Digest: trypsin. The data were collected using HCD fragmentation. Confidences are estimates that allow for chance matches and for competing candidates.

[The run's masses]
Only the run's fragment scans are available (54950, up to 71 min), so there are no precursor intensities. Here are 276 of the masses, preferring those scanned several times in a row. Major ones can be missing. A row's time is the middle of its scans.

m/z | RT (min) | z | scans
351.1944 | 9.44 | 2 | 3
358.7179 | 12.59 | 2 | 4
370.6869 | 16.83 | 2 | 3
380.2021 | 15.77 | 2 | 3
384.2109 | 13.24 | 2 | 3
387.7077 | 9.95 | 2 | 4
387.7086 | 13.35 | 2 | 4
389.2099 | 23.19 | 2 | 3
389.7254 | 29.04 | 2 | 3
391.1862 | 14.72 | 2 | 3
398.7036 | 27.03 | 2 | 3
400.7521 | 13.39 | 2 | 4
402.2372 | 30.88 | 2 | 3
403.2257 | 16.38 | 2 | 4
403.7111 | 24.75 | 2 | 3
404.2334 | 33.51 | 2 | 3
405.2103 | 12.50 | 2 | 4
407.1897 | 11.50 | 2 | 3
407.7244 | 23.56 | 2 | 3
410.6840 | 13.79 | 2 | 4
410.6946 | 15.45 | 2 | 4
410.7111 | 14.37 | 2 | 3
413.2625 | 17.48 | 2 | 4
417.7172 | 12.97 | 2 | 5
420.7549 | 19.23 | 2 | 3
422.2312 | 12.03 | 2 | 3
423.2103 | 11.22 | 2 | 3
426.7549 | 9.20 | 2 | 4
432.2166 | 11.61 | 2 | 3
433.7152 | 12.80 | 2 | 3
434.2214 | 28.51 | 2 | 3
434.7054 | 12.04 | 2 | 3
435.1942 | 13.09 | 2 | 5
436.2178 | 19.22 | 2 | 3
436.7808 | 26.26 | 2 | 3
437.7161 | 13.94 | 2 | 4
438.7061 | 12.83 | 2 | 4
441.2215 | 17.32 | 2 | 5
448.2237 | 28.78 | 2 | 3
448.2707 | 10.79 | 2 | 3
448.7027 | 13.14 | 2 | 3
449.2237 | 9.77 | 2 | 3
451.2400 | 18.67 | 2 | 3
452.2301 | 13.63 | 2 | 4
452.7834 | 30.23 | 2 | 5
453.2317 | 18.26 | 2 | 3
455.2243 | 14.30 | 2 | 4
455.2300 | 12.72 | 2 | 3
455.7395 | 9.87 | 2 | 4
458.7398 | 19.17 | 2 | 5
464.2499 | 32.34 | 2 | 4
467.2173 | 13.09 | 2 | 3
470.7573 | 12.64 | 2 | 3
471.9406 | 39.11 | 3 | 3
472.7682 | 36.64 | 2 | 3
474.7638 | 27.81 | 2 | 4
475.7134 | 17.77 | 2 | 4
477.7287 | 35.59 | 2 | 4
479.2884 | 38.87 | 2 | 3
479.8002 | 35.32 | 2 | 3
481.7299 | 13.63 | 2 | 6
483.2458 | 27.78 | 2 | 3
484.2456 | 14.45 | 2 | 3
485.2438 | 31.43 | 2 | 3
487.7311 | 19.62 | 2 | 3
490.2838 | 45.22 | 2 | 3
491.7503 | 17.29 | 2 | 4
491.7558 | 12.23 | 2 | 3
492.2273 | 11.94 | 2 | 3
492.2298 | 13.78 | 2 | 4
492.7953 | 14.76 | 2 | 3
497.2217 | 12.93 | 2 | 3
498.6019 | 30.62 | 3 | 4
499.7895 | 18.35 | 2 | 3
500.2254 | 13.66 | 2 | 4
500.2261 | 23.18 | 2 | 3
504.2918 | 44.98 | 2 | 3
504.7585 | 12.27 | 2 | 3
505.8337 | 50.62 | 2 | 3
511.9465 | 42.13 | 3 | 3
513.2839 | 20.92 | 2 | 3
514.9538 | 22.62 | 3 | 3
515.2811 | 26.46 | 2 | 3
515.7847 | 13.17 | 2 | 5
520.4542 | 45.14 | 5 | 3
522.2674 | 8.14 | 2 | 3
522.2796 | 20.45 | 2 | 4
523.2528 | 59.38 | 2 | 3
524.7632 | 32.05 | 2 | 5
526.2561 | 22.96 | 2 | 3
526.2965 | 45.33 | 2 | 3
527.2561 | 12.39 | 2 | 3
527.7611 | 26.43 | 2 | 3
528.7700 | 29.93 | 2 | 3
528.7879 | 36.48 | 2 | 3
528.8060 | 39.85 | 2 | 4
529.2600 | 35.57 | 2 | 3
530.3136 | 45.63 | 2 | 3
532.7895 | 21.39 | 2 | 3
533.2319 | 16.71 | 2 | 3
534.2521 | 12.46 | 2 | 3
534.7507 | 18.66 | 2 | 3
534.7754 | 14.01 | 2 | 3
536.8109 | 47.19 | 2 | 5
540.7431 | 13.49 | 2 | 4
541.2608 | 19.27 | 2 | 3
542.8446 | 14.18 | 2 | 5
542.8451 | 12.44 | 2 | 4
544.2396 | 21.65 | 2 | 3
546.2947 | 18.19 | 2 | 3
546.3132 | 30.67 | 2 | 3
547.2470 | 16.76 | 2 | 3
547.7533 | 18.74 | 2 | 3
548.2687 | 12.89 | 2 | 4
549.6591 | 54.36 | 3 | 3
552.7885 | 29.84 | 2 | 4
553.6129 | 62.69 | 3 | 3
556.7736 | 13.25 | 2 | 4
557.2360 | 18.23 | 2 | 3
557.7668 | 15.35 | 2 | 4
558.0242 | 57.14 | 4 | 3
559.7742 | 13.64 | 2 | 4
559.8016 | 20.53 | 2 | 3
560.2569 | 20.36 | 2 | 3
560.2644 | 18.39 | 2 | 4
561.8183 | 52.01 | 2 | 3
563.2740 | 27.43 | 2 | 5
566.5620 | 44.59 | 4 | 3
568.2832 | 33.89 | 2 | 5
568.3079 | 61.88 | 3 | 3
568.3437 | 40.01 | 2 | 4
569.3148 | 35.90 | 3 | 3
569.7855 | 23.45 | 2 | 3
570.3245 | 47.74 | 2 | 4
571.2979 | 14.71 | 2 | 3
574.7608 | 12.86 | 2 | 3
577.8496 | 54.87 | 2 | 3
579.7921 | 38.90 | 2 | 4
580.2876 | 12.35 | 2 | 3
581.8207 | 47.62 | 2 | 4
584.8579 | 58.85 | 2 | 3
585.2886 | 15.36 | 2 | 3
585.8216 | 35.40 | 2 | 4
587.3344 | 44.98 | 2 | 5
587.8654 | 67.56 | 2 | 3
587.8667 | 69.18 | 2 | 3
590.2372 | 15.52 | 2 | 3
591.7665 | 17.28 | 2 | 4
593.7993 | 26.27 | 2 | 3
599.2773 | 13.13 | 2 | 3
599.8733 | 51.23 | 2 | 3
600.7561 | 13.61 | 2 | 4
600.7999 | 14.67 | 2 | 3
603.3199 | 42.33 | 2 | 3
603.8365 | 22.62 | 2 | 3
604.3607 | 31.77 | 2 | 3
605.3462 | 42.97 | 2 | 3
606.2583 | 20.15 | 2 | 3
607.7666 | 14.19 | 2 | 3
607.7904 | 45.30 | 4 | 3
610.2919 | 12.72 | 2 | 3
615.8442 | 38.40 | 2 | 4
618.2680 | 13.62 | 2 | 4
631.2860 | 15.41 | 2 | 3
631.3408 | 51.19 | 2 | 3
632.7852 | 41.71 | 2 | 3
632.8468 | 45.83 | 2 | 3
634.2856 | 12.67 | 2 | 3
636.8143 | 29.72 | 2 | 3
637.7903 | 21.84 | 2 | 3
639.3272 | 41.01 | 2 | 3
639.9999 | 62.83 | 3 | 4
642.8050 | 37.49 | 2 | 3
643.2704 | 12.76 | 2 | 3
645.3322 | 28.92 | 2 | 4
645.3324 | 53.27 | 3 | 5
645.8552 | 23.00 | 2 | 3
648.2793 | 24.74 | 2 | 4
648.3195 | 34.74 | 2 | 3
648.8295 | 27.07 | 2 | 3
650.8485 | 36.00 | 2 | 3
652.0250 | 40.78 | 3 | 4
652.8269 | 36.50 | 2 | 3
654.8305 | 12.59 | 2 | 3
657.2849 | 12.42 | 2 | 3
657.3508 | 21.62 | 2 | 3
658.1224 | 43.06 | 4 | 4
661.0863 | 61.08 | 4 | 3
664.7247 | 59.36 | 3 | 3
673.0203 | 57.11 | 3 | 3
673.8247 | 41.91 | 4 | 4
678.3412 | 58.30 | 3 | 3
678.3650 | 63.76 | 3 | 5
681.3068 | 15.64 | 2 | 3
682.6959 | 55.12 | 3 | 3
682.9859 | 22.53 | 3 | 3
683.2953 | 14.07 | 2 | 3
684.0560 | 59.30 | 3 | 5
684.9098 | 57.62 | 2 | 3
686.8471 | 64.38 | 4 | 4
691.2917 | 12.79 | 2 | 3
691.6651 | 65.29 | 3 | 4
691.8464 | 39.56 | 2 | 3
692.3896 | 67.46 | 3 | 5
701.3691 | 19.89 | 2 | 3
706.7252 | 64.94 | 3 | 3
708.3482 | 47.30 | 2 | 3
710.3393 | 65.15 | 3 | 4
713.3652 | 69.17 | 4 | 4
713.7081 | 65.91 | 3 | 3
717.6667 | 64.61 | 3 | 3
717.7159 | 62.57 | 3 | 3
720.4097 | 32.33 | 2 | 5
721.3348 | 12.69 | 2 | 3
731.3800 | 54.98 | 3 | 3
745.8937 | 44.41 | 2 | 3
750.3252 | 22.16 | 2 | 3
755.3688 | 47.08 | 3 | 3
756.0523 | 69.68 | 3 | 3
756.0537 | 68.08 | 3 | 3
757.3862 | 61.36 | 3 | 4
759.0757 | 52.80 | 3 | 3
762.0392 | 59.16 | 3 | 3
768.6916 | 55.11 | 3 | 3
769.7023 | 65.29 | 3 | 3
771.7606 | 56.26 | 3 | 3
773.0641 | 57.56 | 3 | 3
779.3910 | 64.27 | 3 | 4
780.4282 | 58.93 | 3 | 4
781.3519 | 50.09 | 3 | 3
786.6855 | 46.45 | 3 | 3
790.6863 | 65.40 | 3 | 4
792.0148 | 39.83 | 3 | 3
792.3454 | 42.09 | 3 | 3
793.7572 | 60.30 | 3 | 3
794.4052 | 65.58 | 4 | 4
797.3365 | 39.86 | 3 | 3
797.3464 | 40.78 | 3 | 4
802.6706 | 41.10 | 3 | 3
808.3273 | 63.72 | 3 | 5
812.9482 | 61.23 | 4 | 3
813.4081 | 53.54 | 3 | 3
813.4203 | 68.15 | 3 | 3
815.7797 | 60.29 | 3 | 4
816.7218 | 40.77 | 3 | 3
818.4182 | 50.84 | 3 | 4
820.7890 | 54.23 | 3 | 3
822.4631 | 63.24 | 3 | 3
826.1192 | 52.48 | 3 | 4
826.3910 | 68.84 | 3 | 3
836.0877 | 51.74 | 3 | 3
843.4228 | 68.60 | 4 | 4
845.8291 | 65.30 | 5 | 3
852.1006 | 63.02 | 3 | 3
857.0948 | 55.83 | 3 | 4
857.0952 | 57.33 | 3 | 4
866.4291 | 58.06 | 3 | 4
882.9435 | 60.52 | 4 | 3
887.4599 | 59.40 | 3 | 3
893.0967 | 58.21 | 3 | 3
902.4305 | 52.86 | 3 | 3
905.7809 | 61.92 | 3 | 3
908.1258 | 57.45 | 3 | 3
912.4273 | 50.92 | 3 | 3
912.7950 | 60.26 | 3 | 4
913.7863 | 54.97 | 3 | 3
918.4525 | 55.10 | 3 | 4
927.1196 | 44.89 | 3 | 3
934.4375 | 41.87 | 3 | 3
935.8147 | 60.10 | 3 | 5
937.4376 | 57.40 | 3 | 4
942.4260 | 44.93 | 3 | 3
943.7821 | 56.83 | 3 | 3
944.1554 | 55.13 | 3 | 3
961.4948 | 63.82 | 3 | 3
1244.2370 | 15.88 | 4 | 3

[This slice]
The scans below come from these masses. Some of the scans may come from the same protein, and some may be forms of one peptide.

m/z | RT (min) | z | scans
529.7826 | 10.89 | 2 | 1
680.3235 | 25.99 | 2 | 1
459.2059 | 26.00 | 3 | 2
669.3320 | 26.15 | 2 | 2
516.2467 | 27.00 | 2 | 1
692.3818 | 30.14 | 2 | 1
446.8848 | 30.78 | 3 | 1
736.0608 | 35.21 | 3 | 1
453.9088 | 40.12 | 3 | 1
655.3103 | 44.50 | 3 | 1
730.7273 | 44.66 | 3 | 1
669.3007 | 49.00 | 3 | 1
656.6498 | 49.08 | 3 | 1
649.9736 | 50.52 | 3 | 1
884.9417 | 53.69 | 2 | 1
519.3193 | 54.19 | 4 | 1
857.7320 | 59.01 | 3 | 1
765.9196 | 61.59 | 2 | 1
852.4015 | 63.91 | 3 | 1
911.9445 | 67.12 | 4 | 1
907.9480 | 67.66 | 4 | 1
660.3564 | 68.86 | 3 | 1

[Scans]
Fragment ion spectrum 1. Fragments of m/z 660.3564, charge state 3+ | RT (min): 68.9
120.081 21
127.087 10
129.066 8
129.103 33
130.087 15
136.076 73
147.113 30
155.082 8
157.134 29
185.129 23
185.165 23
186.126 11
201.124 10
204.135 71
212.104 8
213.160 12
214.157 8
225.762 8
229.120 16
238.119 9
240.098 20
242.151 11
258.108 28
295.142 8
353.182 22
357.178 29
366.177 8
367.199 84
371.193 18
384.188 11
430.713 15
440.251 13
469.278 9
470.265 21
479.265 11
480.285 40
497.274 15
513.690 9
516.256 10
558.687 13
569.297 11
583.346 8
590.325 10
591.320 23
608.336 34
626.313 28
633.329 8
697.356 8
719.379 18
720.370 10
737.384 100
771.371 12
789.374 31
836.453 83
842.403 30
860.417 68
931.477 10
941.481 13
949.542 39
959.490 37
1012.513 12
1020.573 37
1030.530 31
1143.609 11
Best hit: GPGTAIEYAVALVEQLYGK
Estimated confidence: 0.99
What each peak is: 147.113 (y1), 204.135 (y2), 367.199 (y3), 480.285 (y4), 608.336 (y5), 737.384 (y6), 836.453 (y7), 949.542 (y8), 1020.573 (y9), 155.082 (b2), 212.104 (b3), 384.188 (b5), 497.274 (b6), 626.313 (b7), 789.374 (b8), 860.417 (b9), 959.490 (b10), 1030.530 (b11), 1143.609 (b12), 129.103 (y1-H2O), 130.087 (y1-NH3), 186.126 (y2-H2O), 591.320 (y5-NH3), 719.379 (y6-H2O), 295.142 (b4-H2O), 366.177 (b5-H2O), 479.265 (b6-H2O), 771.371 (b8-H2O), 842.403 (b9-H2O), 941.481 (b10-H2O), 1012.513 (b11-H2O), 127.087 (a2), 469.278 (a6), 157.134 (internal AI-CO), 185.129 (internal AI), 185.165 (internal LV-CO), 201.124 (internal VE-CO), 213.160 (internal LV), 214.157 (internal QL-CO), 229.120 (internal VE), 240.098 (internal EQ-H2O), 242.151 (internal QL), 258.108 (internal EQ), 353.182 (internal EQL-H2O), 357.178 (internal VEQ), 371.193 (internal EQL), 440.251 (internal PGTAI), 470.265 (internal LVEQ), 569.297 (internal PGTAIE), 136.076 (Y immonium)

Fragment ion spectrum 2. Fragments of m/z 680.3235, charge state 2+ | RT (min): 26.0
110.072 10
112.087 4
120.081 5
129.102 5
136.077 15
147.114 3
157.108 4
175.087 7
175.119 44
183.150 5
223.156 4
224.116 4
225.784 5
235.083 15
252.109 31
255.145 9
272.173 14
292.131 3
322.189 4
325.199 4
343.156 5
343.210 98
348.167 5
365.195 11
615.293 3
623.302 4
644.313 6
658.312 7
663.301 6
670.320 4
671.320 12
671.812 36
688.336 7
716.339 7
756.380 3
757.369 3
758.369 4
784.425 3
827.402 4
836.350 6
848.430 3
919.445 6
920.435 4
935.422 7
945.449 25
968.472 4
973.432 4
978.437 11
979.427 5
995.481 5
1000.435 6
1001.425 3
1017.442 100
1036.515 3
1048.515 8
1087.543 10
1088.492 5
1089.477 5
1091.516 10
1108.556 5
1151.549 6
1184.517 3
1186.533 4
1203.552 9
Best hit: NHIVTEWDAPR plus a sodium ion in place of a proton (+21.982 Da), site not determined
Estimated confidence: 0.90
What each peak is: 175.119 (y1), 272.173 (y2), 343.210 (y3), 644.313 (y5), 1108.556 (y9), 623.302 (y10^2), 252.109 (b2), 365.195 (b3), 716.339 (b6), 1017.442 (b8), 1088.492 (b9), 157.108 (y1-H2O), 255.145 (y2-NH3), 325.199 (y3-H2O), 978.437 (y8-NH3), 1091.516 (y9-NH3), 235.083 (b2-NH3), 348.167 (b3-NH3), 224.116 (a2), 688.336 (a6), 671.320 (parent-H2O^2), 671.812 (parent-NH3^2), 110.072 (H immonium), 112.087 (R-NH3 immonium)

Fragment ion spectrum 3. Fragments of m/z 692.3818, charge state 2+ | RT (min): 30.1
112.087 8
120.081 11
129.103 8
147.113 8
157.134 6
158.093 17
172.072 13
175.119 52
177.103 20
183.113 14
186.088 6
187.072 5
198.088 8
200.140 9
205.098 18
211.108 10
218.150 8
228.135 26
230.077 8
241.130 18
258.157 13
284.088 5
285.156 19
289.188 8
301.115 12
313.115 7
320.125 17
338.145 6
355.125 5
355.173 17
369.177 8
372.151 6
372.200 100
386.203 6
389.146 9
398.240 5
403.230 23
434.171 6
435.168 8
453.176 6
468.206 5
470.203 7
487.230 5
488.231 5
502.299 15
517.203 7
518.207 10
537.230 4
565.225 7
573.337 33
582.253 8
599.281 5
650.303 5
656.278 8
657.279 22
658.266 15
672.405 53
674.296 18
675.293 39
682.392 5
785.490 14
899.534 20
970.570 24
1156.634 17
Best hit: INGEANIVAVNAAK
Estimated confidence: 0.99
What each peak is: 147.113 (y1), 218.150 (y2), 289.188 (y3), 403.230 (y4), 502.299 (y5), 573.337 (y6), 672.405 (y7), 785.490 (y8), 899.534 (y9), 970.570 (y10), 1156.634 (y12), 228.135 (b2), 285.156 (b3), 599.281 (b6), 129.103 (y1-H2O), 386.203 (y4-NH3), 211.108 (b2-NH3), 468.206 (b5-NH3), 582.253 (b6-NH3), 200.140 (a2), 301.115 (internal NGE), 372.151 (internal NGEA), 398.240 (internal ANIV)

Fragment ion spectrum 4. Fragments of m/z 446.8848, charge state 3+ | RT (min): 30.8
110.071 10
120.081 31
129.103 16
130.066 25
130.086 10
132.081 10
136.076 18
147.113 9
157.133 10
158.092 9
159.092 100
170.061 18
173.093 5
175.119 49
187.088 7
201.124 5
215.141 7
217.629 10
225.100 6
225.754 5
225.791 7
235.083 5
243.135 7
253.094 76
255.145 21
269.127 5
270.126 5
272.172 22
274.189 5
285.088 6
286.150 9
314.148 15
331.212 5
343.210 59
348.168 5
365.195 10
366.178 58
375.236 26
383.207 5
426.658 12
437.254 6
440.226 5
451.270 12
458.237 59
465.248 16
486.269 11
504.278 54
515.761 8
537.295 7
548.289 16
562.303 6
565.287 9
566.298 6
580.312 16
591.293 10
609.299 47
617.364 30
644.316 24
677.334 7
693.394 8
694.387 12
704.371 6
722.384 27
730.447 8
Relative to scan 2, the neutral mass is about 21.00 Da lighter. The peaks in common include scan 2's y1, y2, y3 and y5.
Best hit: N(deam)HIVTEWDAPR
Estimated confidence: 0.99
What each peak is: 175.119 (y1), 272.172 (y2), 343.210 (y3), 458.237 (y4), 644.316 (y5), 253.094 (b2), 366.178 (b3), 465.248 (b4), 566.298 (b5), 158.092 (y1-NH3), 255.145 (y2-NH3), 440.226 (y4-H2O), 314.148 (y5-NH3^2), 235.083 (b2-H2O), 548.289 (b5-H2O), 677.334 (b6-H2O), 225.100 (a2), 437.254 (a4), 201.124 (internal VT), 451.270 (internal HIVT), 110.071 (H immonium), 159.092 (W immonium)

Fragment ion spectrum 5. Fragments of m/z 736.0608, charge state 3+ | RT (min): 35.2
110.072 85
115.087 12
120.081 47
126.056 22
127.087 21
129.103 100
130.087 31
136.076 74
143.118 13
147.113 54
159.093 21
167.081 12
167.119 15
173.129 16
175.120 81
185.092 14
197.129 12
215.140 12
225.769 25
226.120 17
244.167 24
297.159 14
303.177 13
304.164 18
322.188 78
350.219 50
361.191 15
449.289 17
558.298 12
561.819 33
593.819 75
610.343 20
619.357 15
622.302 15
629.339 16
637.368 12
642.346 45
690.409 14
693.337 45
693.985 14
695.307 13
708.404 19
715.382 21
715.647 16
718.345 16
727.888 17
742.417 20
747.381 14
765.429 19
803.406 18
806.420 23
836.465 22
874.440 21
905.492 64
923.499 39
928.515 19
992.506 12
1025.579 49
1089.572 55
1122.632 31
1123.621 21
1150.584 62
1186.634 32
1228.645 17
Best hit: LVHVSTAGASPPPSVLAAM(ox)TQR
Estimated confidence: 0.99
What each peak is: 175.120 (y1), 303.177 (y2), 622.302 (y5), 693.337 (y6), 806.420 (y7), 905.492 (y8), 1089.572 (y10), 1186.634 (y11), 593.819 (y11^2), 642.346 (y12^2), 350.219 (b3), 449.289 (b4), 637.368 (b6), 708.404 (b7), 765.429 (b8), 836.465 (b9), 923.499 (b10), 558.298 (y5-CH4SO), 629.339 (y6-CH4SO), 1025.579 (y10-CH4SO), 1122.632 (y11-CH4SO), 561.819 (y11-CH4SO^2), 610.343 (y12-CH4SO^2), 619.357 (b6-H2O), 110.072 (H immonium)

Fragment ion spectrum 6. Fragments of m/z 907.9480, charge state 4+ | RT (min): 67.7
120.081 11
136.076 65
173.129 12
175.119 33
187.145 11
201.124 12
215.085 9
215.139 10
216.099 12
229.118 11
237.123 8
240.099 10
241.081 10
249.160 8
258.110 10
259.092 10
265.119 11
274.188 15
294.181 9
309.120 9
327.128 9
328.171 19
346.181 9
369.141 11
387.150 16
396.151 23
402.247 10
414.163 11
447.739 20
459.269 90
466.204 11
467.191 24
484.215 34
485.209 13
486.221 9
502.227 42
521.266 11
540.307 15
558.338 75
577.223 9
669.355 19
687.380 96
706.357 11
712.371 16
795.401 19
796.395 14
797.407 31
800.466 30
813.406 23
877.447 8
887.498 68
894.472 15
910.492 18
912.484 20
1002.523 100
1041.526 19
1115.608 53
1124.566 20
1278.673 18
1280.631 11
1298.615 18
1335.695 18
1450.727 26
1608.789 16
Best hit: QSQSAPLTVEEQIMTIYTGTN(deam)GYLDSLEVGQVR
Estimated confidence: 0.98
What each peak is: 175.119 (y1), 274.188 (y2), 402.247 (y3), 459.269 (y4), 558.338 (y5), 687.380 (y6), 800.466 (y7), 887.498 (y8), 1002.523 (y9), 1115.608 (y10), 1278.673 (y11), 1335.695 (y12), 1450.727 (y13), 1608.789 (y15), 216.099 (b2), 502.227 (b5), 712.371 (b7), 813.406 (b8), 912.484 (b9), 1041.526 (b10), 327.128 (b3-NH3), 414.163 (b4-NH3), 484.215 (b5-H2O), 795.401 (b8-H2O), 894.472 (b9-H2O), 173.129 (internal TV-CO), 187.145 (internal LT-CO), 201.124 (internal TV), 215.139 (internal LT), 229.118 (internal VE), 237.123 (internal YT-CO), 240.099 (internal EQ-H2O), 241.081 (internal EE-H2O), 258.110 (internal EQ), 259.092 (internal EE), 265.119 (internal YT), 328.171 (internal IMT-H2O), 346.181 (internal IMT), 369.141 (internal EEQ-H2O), 387.150 (internal EEQ), 486.221 (internal VEEQ), 540.307 (internal PLTVE), 136.076 (Y immonium)

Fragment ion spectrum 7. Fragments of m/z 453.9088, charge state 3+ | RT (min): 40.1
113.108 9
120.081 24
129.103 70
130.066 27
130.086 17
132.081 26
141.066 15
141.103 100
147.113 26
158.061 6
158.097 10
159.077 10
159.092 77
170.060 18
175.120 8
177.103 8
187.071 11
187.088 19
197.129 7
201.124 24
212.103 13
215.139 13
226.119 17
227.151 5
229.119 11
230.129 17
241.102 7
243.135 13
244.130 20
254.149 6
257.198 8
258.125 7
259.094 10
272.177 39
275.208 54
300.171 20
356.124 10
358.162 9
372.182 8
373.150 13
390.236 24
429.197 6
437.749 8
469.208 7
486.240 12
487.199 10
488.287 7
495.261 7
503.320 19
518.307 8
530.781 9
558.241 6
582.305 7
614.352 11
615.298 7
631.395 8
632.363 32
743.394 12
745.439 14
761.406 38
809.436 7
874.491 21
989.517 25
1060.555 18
Best hit: LWADLEEIDKK
Estimated confidence: 0.98
What each peak is: 147.113 (y1), 275.208 (y2), 390.236 (y3), 503.320 (y4), 632.363 (y5), 761.406 (y6), 874.491 (y7), 437.749 (y7^2), 989.517 (y8), 495.261 (y8^2), 1060.555 (y9), 530.781 (y9^2), 300.171 (b2), 486.240 (b4), 129.103 (y1-H2O), 130.086 (y1-NH3), 257.198 (y2-H2O), 614.352 (y5-H2O), 743.394 (y6-H2O), 272.177 (a2), 159.077 (internal AD-CO), 187.071 (internal AD), 201.124 (internal DL-CO), 215.139 (internal LE-CO), 229.119 (internal DL), 230.129 (internal WA-CO), 243.135 (internal LE), 244.130 (internal DK), 258.125 (internal WA), 259.094 (internal EE), 358.162 (internal DLE), 373.150 (internal WAD), 429.197 (internal ADLE), 159.092 (W immonium)

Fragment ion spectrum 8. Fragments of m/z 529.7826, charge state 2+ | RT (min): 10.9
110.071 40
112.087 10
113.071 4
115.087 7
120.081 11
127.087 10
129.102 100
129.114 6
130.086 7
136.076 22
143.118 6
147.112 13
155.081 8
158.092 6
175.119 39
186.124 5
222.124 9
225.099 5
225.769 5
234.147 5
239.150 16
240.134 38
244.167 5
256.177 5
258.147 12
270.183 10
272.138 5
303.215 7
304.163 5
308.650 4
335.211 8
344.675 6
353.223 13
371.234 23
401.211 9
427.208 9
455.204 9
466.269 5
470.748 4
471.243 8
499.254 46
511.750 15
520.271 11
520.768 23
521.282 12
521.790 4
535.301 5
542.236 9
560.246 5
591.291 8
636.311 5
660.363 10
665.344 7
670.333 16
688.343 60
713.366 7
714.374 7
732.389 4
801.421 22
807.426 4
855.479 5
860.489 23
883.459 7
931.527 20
Best hit: EKLPGYHSK
Estimated confidence: 0.98
What each peak is: 147.112 (y1), 234.147 (y2), 591.291 (y5), 688.343 (y6), 344.675 (y6^2), 801.421 (y7), 401.211 (y7^2), 258.147 (b2), 371.234 (b3), 129.102 (y1-H2O), 130.086 (y1-NH3), 670.333 (y6-H2O), 240.134 (b2-H2O), 353.223 (b3-H2O), 807.426 (b7-H2O), 521.282 (parent-NH3^2), 455.204 (internal PGYH), 542.236 (internal PGYHS), 110.071 (H immonium), 136.076 (Y immonium)

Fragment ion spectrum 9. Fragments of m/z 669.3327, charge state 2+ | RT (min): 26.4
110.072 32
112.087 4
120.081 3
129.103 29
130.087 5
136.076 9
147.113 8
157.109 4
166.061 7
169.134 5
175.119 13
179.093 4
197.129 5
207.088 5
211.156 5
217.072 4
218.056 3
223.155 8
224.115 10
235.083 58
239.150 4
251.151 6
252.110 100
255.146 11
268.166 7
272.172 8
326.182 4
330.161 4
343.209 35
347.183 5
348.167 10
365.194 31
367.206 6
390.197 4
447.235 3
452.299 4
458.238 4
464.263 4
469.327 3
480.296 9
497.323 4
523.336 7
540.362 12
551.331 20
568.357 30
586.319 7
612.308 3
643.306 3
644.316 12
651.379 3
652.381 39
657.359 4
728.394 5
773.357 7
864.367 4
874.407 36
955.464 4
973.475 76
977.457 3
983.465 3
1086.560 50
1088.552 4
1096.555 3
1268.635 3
Compared with scan 4, this peptide measures about 0.98 Da lighter. Recurring here: scan 4's y1, y2, y3, y4 and y5. Shifted by that mass: scan 4's b2 to 252.110, b3 to 365.194, b4 to 464.263.
Best hit: NHIVTEWDAPR
Estimated confidence: 0.99
What each peak is: 175.119 (y1), 272.172 (y2), 343.209 (y3), 458.238 (y4), 644.316 (y5), 773.357 (y6), 874.407 (y7), 973.475 (y8), 1086.560 (y9), 612.308 (y10^2), 252.110 (b2), 365.194 (b3), 464.263 (b4), 157.109 (y1-H2O), 255.146 (y2-NH3), 326.182 (y3-NH3), 955.464 (y8-H2O), 235.083 (b2-NH3), 347.183 (b3-H2O), 348.167 (b3-NH3), 447.235 (b4-NH3), 977.457 (b8-H2O), 224.115 (a2), 223.155 (internal HI-CO), 251.151 (internal HI), 110.072 (H immonium), 112.087 (R-NH3 immonium)

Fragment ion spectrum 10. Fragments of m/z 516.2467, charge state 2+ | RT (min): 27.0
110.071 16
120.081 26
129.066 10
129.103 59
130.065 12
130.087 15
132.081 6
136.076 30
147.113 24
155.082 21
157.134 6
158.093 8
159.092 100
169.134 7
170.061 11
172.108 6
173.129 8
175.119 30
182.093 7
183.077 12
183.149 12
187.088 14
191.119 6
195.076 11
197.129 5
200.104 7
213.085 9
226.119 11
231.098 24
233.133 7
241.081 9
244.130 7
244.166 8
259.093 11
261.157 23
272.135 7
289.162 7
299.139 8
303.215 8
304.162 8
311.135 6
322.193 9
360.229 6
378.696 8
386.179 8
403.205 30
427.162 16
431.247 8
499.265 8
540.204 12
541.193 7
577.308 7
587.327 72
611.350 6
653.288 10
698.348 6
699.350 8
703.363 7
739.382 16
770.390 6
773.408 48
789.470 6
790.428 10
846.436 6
Best hit: EEWALNNR
Estimated confidence: 0.99
What each peak is: 175.119 (y1), 289.162 (y2), 403.205 (y3), 587.327 (y5), 773.408 (y6), 259.093 (b2), 158.093 (y1-NH3), 272.135 (y2-NH3), 386.179 (y3-NH3), 499.265 (y4-NH3), 378.696 (y6-NH3^2), 241.081 (b2-H2O), 427.162 (b3-H2O), 231.098 (a2), 159.092 (W immonium)

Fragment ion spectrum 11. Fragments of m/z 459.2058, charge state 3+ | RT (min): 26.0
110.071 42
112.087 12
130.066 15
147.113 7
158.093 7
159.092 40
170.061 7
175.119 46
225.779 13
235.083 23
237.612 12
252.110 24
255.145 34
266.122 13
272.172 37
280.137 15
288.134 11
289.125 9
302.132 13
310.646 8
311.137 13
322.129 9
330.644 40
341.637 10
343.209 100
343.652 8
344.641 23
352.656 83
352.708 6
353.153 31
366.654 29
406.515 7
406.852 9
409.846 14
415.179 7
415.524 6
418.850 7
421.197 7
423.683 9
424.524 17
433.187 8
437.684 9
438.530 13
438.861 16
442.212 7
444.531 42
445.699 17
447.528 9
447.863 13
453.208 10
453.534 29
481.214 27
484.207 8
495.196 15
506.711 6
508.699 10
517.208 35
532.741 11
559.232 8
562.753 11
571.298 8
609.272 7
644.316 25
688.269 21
Relative to scan 9, the neutral mass is about 37.94 Da heavier. Recurring here: scan 9's b2, y1, y2, y3 and y5.
Best hit: NHIVTEWDAPR with a calcium ion in place of two protons (+37.947 Da); the site is not settled
Estimated confidence: 0.90
What each peak is: 175.119 (y1), 272.172 (y2), 343.209 (y3), 644.316 (y5), 562.753 (y9^2), 421.197 (y10^3), 252.110 (b2), 366.654 (b6^2), 517.208 (b8^2), 158.093 (y1-NH3), 255.145 (y2-NH3), 235.083 (b2-NH3), 508.699 (b8-NH3^2), 453.208 (parent-H2O^3), 453.534 (parent-NH3^3), 110.071 (H immonium), 112.087 (R-NH3 immonium), 159.092 (W immonium)

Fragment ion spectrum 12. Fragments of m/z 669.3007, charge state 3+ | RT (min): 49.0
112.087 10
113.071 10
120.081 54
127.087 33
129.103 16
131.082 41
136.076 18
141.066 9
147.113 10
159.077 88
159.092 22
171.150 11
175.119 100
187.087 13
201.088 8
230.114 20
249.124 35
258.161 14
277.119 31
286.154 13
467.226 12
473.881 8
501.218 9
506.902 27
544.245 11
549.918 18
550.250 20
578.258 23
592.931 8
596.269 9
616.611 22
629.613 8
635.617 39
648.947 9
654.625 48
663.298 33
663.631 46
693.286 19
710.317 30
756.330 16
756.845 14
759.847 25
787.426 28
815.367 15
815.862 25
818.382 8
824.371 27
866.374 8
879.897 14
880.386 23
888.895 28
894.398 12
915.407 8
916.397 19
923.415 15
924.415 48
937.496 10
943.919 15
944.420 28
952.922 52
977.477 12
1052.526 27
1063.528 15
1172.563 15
Best hit: TGAEEVYQLGPLNEYER, carrying a potassium ion in place of a proton (+37.956 Da) at an undetermined site
Estimated confidence: 0.90
What each peak is: 175.119 (y1), 467.226 (y3), 596.269 (y4), 710.317 (y5), 977.477 (y8), 824.371 (y13^2), 888.895 (y14^2), 592.931 (y14^3), 924.415 (y15^2), 616.611 (y15^3), 952.922 (y16^2), 635.617 (y16^3), 159.077 (b2), 230.114 (b3), 286.154 (y2-H2O), 578.258 (y4-H2O), 693.286 (y5-NH3), 815.367 (y13-H2O^2), 815.862 (y13-NH3^2), 879.897 (y14-H2O^2), 880.386 (y14-NH3^2), 915.407 (y15-H2O^2), 943.919 (y16-H2O^2), 944.420 (y16-NH3^2), 141.066 (b2-H2O), 131.082 (a2), 663.298 (parent-H2O^3), 663.631 (parent-NH3^3), 201.088 (internal AE), 112.087 (R-NH3 immonium), 136.076 (Y immonium)

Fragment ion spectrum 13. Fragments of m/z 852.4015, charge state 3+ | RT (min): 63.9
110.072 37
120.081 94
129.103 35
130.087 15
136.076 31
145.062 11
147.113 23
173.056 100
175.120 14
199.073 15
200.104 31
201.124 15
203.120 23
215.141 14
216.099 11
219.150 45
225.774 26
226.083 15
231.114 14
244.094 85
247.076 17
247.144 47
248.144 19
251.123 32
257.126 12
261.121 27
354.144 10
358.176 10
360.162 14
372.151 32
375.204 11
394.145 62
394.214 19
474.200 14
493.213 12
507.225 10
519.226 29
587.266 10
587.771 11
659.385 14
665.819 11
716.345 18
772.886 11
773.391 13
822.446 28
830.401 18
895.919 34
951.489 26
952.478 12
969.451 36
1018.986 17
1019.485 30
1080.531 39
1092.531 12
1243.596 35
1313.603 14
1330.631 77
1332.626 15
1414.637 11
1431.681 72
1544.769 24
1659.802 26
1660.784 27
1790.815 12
Best hit: DGAQFVFMDLTSYEEYRLNEK
Estimated confidence: 0.90
What each peak is: 147.113 (y1), 659.385 (y5), 822.446 (y6), 951.489 (y7), 1080.531 (y8), 1243.596 (y9), 1330.631 (y10), 665.819 (y10^2), 1431.681 (y11), 716.345 (y11^2), 1544.769 (y12), 772.886 (y12^2), 1659.802 (y13), 830.401 (y13^2), 1790.815 (y14), 895.919 (y14^2), 969.451 (y15^2), 1018.986 (y16^2), 1092.531 (y17^2), 173.056 (b2), 244.094 (b3), 372.151 (b4), 519.226 (b5), 129.103 (y1-H2O), 130.087 (y1-NH3), 1313.603 (y10-NH3), 1414.637 (y11-NH3), 226.083 (b3-H2O), 354.144 (b4-H2O), 145.062 (a2), 216.099 (a3), 200.104 (internal AQ), 215.141 (internal LT), 219.150 (internal FV-CO), 247.076 (internal MD), 247.144 (internal FV), 257.126 (internal GAQ), 360.162 (internal MDL), 375.204 (internal QFV), 394.145 (internal FMD), 394.214 (internal FVF), 493.213 (internal VFMD), 507.225 (internal FMDL), 120.081 (F immonium), 136.076 (Y immonium), 773.391 (y12^2 isotope), 1019.485 (y16^2 isotope)

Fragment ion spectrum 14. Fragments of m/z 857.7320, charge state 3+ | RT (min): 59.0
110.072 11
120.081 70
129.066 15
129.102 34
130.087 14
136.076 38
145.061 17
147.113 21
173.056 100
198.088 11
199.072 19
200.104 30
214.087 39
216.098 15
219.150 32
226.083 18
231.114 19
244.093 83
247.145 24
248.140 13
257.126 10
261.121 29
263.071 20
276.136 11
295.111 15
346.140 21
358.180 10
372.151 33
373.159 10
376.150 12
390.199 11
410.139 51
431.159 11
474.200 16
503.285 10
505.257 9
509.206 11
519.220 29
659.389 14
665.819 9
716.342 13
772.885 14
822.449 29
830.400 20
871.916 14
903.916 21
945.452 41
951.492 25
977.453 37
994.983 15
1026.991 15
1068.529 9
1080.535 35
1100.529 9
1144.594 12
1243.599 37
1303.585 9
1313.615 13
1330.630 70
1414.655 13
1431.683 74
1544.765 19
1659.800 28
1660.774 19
Compared with scan 13, this peptide measures about 15.99 Da heavier. The peaks in common include scan 13's y10, y10^2, y11, y11^2, y12, y12^2, y13 and y13^2. Moved by the same mass, divided by the ion's charge: that scan's y14^2 to 903.916, y15^2 to 977.453, y16^2 to 1026.991, y17^2 to 1100.529.
Best hit: DGAQFVFM(ox)DLTSYEEYRLNEK
Estimated confidence: 0.99
What each peak is: 147.113 (y1), 390.199 (y3), 503.285 (y4), 659.389 (y5), 822.449 (y6), 951.492 (y7), 1080.535 (y8), 1243.599 (y9), 1330.630 (y10), 665.819 (y10^2), 1431.683 (y11), 716.342 (y11^2), 1544.765 (y12), 772.885 (y12^2), 1659.800 (y13), 830.400 (y13^2), 903.916 (y14^2), 977.453 (y15^2), 1026.991 (y16^2), 1100.529 (y17^2), 173.056 (b2), 244.093 (b3), 372.151 (b4), 519.220 (b5), 129.102 (y1-H2O), 130.087 (y1-NH3), 1313.615 (y10-NH3), 1414.655 (y11-NH3), 871.916 (y14-CH4SO^2), 945.452 (y15-CH4SO^2), 994.983 (y16-CH4SO^2), 226.083 (b3-H2O), 145.061 (a2), 216.098 (a3), 129.066 (internal GA), 200.104 (internal AQ), 219.150 (internal FV-CO), 247.145 (internal FV), 248.140 (internal QF-CO), 257.126 (internal GAQ), 263.071 (internal M(ox)D), 276.136 (internal QF), 295.111 (internal FM(ox)), 410.139 (internal FM(ox)D), 509.206 (internal VFM(ox)D), 120.081 (F immonium), 136.076 (Y immonium)

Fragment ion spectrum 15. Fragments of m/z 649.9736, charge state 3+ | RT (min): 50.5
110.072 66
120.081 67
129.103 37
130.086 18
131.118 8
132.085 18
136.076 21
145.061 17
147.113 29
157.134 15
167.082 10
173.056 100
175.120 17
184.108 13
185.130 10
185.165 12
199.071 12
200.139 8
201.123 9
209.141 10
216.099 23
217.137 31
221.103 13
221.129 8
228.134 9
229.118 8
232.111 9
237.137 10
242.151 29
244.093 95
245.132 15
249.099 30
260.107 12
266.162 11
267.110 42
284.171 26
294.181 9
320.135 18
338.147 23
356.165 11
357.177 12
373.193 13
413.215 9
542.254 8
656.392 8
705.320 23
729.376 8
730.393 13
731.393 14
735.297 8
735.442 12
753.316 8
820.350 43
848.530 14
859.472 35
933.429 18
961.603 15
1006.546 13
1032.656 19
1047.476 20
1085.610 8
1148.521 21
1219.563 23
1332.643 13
Best hit: DGALQMLATNIDYEEHK
Estimated confidence: 0.99
What each peak is: 147.113 (y1), 284.171 (y2), 413.215 (y3), 542.254 (y4), 705.320 (y5), 820.350 (y6), 933.429 (y7), 1047.476 (y8), 1148.521 (y9), 1219.563 (y10), 1332.643 (y11), 173.056 (b2), 244.093 (b3), 357.177 (b4), 129.103 (y1-H2O), 130.086 (y1-NH3), 266.162 (y2-H2O), 145.061 (a2), 216.099 (a3), 157.134 (internal AL-CO), 185.130 (internal AL), 200.139 (internal NI-CO), 201.123 (internal ID-CO), 217.137 (internal ML-CO), 228.134 (internal NI), 229.118 (internal ID), 232.111 (internal QM-CO), 242.151 (internal LQ), 245.132 (internal ML), 260.107 (internal QM), 373.193 (internal LQM), 110.072 (H immonium), 136.076 (Y immonium)
Probably co-isolated: EHALLAFTLGVK [z=2] - 267.110 (b2), 338.147 (b3), 735.442 (y7), 848.530 (y8), 961.603 (y9)

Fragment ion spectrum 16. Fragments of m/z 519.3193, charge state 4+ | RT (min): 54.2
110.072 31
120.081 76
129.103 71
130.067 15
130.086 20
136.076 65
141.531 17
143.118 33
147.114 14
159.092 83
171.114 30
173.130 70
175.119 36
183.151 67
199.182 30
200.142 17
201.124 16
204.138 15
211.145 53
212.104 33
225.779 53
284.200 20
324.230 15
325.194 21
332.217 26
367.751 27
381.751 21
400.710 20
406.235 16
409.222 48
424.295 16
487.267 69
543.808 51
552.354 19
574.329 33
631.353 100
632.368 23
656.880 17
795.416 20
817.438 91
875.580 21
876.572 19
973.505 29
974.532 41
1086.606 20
Best hit: LPNIKVPLILGVWGGKGQGK
Estimated confidence: 0.99
What each peak is: 147.114 (y1), 204.138 (y2), 574.329 (y6), 631.353 (y7), 817.438 (y8), 409.222 (y8^2), 973.505 (y10), 487.267 (y10^2), 1086.606 (y11), 543.808 (y11^2), 656.880 (y13^2), 211.145 (b2), 325.194 (b3), 381.751 (b7^2), 875.580 (b8), 129.103 (y1-H2O), 130.086 (y1-NH3), 400.710 (y8-NH3^2), 183.151 (a2), 143.118 (internal LG-CO), 171.114 (internal LG), 212.104 (internal PN), 284.200 (internal ILG), 324.230 (internal PLI), 552.354 (internal PNIKV), 159.092 (W immonium)

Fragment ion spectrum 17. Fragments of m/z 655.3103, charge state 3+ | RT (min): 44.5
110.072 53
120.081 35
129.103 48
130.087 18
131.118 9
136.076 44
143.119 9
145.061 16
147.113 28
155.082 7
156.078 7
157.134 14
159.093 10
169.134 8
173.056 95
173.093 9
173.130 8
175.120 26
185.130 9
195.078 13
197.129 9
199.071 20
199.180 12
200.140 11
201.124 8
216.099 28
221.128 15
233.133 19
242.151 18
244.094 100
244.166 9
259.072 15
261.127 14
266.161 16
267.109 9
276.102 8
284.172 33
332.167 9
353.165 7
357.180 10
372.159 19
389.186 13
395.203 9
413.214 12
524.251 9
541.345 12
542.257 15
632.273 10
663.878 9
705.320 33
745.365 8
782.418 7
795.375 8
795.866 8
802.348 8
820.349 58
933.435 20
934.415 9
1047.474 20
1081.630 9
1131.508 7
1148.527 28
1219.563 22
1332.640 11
Compared with scan 15, this peptide measures about 16.01 Da heavier. Shared peaks include scan 15's y4, y5, y6, y7, y8, y9, y10 and y11.
Best hit: DGALQM(ox)LATNIDYEEHK
Estimated confidence: 0.99
What each peak is: 147.113 (y1), 284.172 (y2), 413.214 (y3), 542.257 (y4), 705.320 (y5), 353.165 (y5^2), 820.349 (y6), 933.435 (y7), 1047.474 (y8), 1148.527 (y9), 1219.563 (y10), 1332.640 (y11), 173.056 (b2), 244.094 (b3), 357.180 (b4), 632.273 (b6), 745.365 (b7), 129.103 (y1-H2O), 130.087 (y1-NH3), 266.161 (y2-H2O), 395.203 (y3-H2O), 524.251 (y4-H2O), 802.348 (y6-H2O), 1131.508 (y9-NH3), 795.375 (y13-H2O^2), 795.866 (y13-NH3^2), 145.061 (a2), 216.099 (a3), 155.082 (internal AT-H2O), 157.134 (internal AL-CO), 173.093 (internal AT), 185.130 (internal AL), 233.133 (internal M(ox)L-CO), 242.151 (internal LQ), 261.127 (internal M(ox)L), 267.109 (internal EH), 276.102 (internal QM(ox)), 332.167 (internal M(ox)LA), 389.186 (internal LQM(ox)), 110.072 (H immonium), 136.076 (Y immonium)

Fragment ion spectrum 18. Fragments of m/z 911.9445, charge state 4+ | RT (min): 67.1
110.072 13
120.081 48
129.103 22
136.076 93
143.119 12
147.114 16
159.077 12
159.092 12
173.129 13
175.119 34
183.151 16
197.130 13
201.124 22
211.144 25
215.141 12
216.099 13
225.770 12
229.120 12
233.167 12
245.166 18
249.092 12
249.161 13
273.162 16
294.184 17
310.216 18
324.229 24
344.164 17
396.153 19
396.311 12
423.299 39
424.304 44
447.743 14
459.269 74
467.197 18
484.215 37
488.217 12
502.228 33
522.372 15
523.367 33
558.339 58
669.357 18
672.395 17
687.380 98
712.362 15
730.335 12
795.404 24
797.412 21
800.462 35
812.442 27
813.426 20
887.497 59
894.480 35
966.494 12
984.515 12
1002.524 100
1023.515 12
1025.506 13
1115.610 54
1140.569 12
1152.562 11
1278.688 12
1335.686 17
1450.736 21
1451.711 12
Compared with scan 6, this peptide measures about 15.99 Da heavier. Shared peaks include that scan's y6, y7, y8, y9, y10, y11, y12 and y13.
Best hit: QSQSAPLTVEEQIM(ox)TIYTGTN(deam)GYLDSLEVGQVR
Estimated confidence: 0.75
What each peak is: 175.119 (y1), 459.269 (y4), 558.339 (y5), 687.380 (y6), 800.462 (y7), 887.497 (y8), 1002.524 (y9), 1115.610 (y10), 1278.688 (y11), 1335.686 (y12), 1450.736 (y13), 216.099 (b2), 502.228 (b5), 712.362 (b7), 984.515 (y9-H2O), 484.215 (b5-H2O), 795.404 (b8-H2O), 894.480 (b9-H2O), 1023.515 (b10-H2O), 1152.562 (b11-H2O), 159.077 (internal SA), 173.129 (internal TV-CO), 183.151 (internal PL-CO), 197.130 (internal LT-H2O), 201.124 (internal TV), 211.144 (internal PL), 215.141 (internal LT), 229.120 (internal VE), 249.092 (internal M(ox)T), 136.076 (Y immonium)

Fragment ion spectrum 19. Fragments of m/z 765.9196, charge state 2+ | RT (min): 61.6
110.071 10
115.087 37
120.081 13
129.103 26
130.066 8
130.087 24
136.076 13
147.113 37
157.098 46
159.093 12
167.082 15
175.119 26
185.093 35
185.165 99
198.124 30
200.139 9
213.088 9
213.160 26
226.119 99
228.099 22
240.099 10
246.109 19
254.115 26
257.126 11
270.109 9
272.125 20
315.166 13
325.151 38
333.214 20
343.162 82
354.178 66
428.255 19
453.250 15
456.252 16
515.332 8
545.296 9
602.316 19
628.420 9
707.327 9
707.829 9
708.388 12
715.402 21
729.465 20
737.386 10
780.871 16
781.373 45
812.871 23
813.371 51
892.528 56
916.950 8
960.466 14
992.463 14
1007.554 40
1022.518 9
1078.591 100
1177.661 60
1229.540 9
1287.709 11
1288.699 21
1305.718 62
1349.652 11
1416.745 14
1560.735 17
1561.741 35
Best hit: PQQVADYTLNLLR
Estimated confidence: 0.99
What each peak is: 175.119 (y1), 515.332 (y4), 628.420 (y5), 729.465 (y6), 892.528 (y7), 1007.554 (y8), 1078.591 (y9), 1177.661 (y10), 1305.718 (y11), 226.119 (b2), 354.178 (b3), 453.250 (b4), 1287.709 (y11-H2O), 1288.699 (y11-NH3), 1416.745 (y12-NH3), 708.388 (y12-H2O^2), 198.124 (a2), 136.076 (Y immonium)

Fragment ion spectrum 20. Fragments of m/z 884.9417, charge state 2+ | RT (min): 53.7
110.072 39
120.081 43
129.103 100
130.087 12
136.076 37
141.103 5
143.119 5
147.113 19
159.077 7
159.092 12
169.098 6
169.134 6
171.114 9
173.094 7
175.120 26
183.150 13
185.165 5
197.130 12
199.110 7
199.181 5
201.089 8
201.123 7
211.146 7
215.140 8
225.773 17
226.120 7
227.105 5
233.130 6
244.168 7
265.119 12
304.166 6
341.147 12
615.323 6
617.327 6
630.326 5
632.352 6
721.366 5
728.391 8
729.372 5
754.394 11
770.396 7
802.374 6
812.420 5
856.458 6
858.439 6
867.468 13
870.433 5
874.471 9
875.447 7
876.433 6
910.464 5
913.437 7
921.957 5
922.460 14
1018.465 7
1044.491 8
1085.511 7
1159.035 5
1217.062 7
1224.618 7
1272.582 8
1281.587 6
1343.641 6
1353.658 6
Best hit: AELTEEDILHAIEER selected as M+1
Estimated confidence: 0.85
What each peak is: 175.120 (y1), 304.166 (y2), 617.327 (y5), 754.394 (y6), 867.468 (y7), 1224.618 (y10), 1353.658 (y11), 201.089 (b2), 173.094 (a2), 875.447 (parent-H2O^2), 110.072 (H immonium)

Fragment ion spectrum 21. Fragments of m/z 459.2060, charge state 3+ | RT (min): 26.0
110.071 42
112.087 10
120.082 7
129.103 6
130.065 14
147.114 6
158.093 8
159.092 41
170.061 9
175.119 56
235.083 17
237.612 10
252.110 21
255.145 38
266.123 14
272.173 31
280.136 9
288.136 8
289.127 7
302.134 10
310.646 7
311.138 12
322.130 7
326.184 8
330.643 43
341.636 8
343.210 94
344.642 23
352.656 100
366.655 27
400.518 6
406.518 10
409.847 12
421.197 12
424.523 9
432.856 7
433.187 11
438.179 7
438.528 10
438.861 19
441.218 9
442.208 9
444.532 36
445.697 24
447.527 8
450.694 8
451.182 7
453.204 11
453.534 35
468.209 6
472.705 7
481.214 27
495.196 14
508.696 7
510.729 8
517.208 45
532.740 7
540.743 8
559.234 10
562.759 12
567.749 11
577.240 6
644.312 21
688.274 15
Same precursor as scan 11 and at about the same time. Recurring here: scan 11's b6^2, b8^2, y1, y2, y3, y5, y9^2 and y10^3.
Best hit: NHIVTEWDAPR with a calcium ion in place of two protons (+37.947 Da); the site is not settled
Estimated confidence: 0.90
What each peak is: 175.119 (y1), 272.173 (y2), 343.210 (y3), 644.312 (y5), 562.759 (y9^2), 421.197 (y10^3), 252.110 (b2), 366.655 (b6^2), 517.208 (b8^2), 158.093 (y1-NH3), 255.145 (y2-NH3), 326.184 (y3-NH3), 235.083 (b2-NH3), 450.694 (b7-H2O^2), 451.182 (b7-NH3^2), 508.696 (b8-NH3^2), 453.204 (parent-H2O^3), 453.534 (parent-NH3^3), 110.071 (H immonium), 112.087 (R-NH3 immonium), 159.092 (W immonium)

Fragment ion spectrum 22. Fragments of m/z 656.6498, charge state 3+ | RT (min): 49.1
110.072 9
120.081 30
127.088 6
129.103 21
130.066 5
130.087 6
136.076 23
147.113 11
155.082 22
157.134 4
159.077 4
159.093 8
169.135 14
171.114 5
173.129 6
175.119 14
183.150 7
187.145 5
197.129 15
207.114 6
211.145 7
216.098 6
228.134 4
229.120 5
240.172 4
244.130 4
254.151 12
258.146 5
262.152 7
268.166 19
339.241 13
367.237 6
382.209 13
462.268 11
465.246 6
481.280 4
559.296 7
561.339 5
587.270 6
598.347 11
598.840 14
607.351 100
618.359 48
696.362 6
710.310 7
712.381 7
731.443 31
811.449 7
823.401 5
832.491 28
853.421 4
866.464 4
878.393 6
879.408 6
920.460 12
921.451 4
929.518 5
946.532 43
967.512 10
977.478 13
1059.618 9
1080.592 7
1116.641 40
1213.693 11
Compared with scan 12, the neutral mass is about 37.95 Da lighter. The peaks in common include scan 12's b2, y1, y5 and y8.
Best hit: TGAEEVYQLGPLNEYER
Estimated confidence: 0.90
What each peak is: 175.119 (y1), 710.310 (y5), 823.401 (y6), 920.460 (y7), 977.478 (y8), 159.077 (b2), 587.270 (b6), 878.393 (b8), 136.076 (Y immonium)
Probably co-isolated: VPGLNTLGVSLSR [z=2] - 197.129 (b2), 254.151 (b3), 262.152 (y2), 367.237 (b4), 462.268 (y4), 481.280 (b5), 561.339 (y5), 618.359 (y6), 731.443 (y7), 832.491 (y8), 946.532 (y9), 1059.618 (y10), 1116.641 (y11), 1213.693 (y12)

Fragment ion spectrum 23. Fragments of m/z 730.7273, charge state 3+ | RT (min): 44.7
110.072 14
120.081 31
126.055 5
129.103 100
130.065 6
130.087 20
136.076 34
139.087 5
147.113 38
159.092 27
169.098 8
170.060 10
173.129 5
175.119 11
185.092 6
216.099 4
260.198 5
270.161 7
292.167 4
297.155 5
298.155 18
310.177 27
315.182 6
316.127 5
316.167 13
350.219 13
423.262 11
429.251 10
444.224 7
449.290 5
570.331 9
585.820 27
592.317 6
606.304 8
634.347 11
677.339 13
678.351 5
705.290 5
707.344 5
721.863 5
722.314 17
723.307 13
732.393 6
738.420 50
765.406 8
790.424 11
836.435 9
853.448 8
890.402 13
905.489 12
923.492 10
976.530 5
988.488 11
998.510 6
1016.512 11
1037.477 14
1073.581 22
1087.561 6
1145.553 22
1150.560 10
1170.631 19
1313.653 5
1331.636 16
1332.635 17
Compared with scan 5, this peptide measures about 16.00 Da lighter. The peaks in common include that scan's b3, b4, b10 and y1. Moved by the same mass: scan 5's y5 to 606.304, y6 to 677.339, y7 to 790.424, y10 to 1073.581, y11 to 1170.631.
Best hit: LVHVSTAGASPPPSVLAAMTQR
Estimated confidence: 0.90
What each peak is: 175.119 (y1), 606.304 (y5), 677.339 (y6), 790.424 (y7), 976.530 (y9), 1073.581 (y10), 1170.631 (y11), 585.820 (y11^2), 634.347 (y12^2), 350.219 (b3), 449.290 (b4), 923.492 (b10), 905.489 (b10-H2O), 216.099 (internal GAS), 292.167 (internal PPP), 110.072 (H immonium)

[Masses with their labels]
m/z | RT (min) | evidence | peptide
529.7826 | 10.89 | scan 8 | EKLPGYHSK
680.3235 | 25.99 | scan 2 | NHIVTEWDAPR plus a sodium ion in place of a proton (+21.982 Da), site not determined
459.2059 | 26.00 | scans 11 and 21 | NHIVTEWDAPR and a calcium ion in place of two protons (+37.947 Da), position not fixed by the fragments
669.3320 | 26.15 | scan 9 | NHIVTEWDAPR
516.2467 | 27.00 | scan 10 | EEWALNNR
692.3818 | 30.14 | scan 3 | INGEANIVAVNAAK
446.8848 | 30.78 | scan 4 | N(deam)HIVTEWDAPR
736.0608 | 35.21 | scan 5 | LVHVSTAGASPPPSVLAAM(ox)TQR
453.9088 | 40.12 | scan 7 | LWADLEEIDKK
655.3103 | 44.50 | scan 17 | DGALQM(ox)LATNIDYEEHK
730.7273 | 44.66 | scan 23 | LVHVSTAGASPPPSVLAAMTQR
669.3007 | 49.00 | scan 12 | TGAEEVYQLGPLNEYER plus a potassium ion in place of a proton (+37.956 Da), site not determined
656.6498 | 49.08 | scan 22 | TGAEEVYQLGPLNEYER
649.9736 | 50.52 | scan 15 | DGALQMLATNIDYEEHK
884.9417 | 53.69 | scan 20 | AELTEEDILHAIEER selected as M+1
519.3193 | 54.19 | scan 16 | LPNIKVPLILGVWGGKGQGK
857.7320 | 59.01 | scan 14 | DGAQFVFM(ox)DLTSYEEYRLNEK
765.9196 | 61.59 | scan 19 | PQQVADYTLNLLR
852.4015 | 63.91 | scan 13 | DGAQFVFMDLTSYEEYRLNEK
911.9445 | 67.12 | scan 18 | QSQSAPLTVEEQIM(ox)TIYTGTN(deam)GYLDSLEVGQVR (uncertain)
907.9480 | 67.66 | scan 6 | QSQSAPLTVEEQIMTIYTGTN(deam)GYLDSLEVGQVR
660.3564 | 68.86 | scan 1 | GPGTAIEYAVALVEQLYGK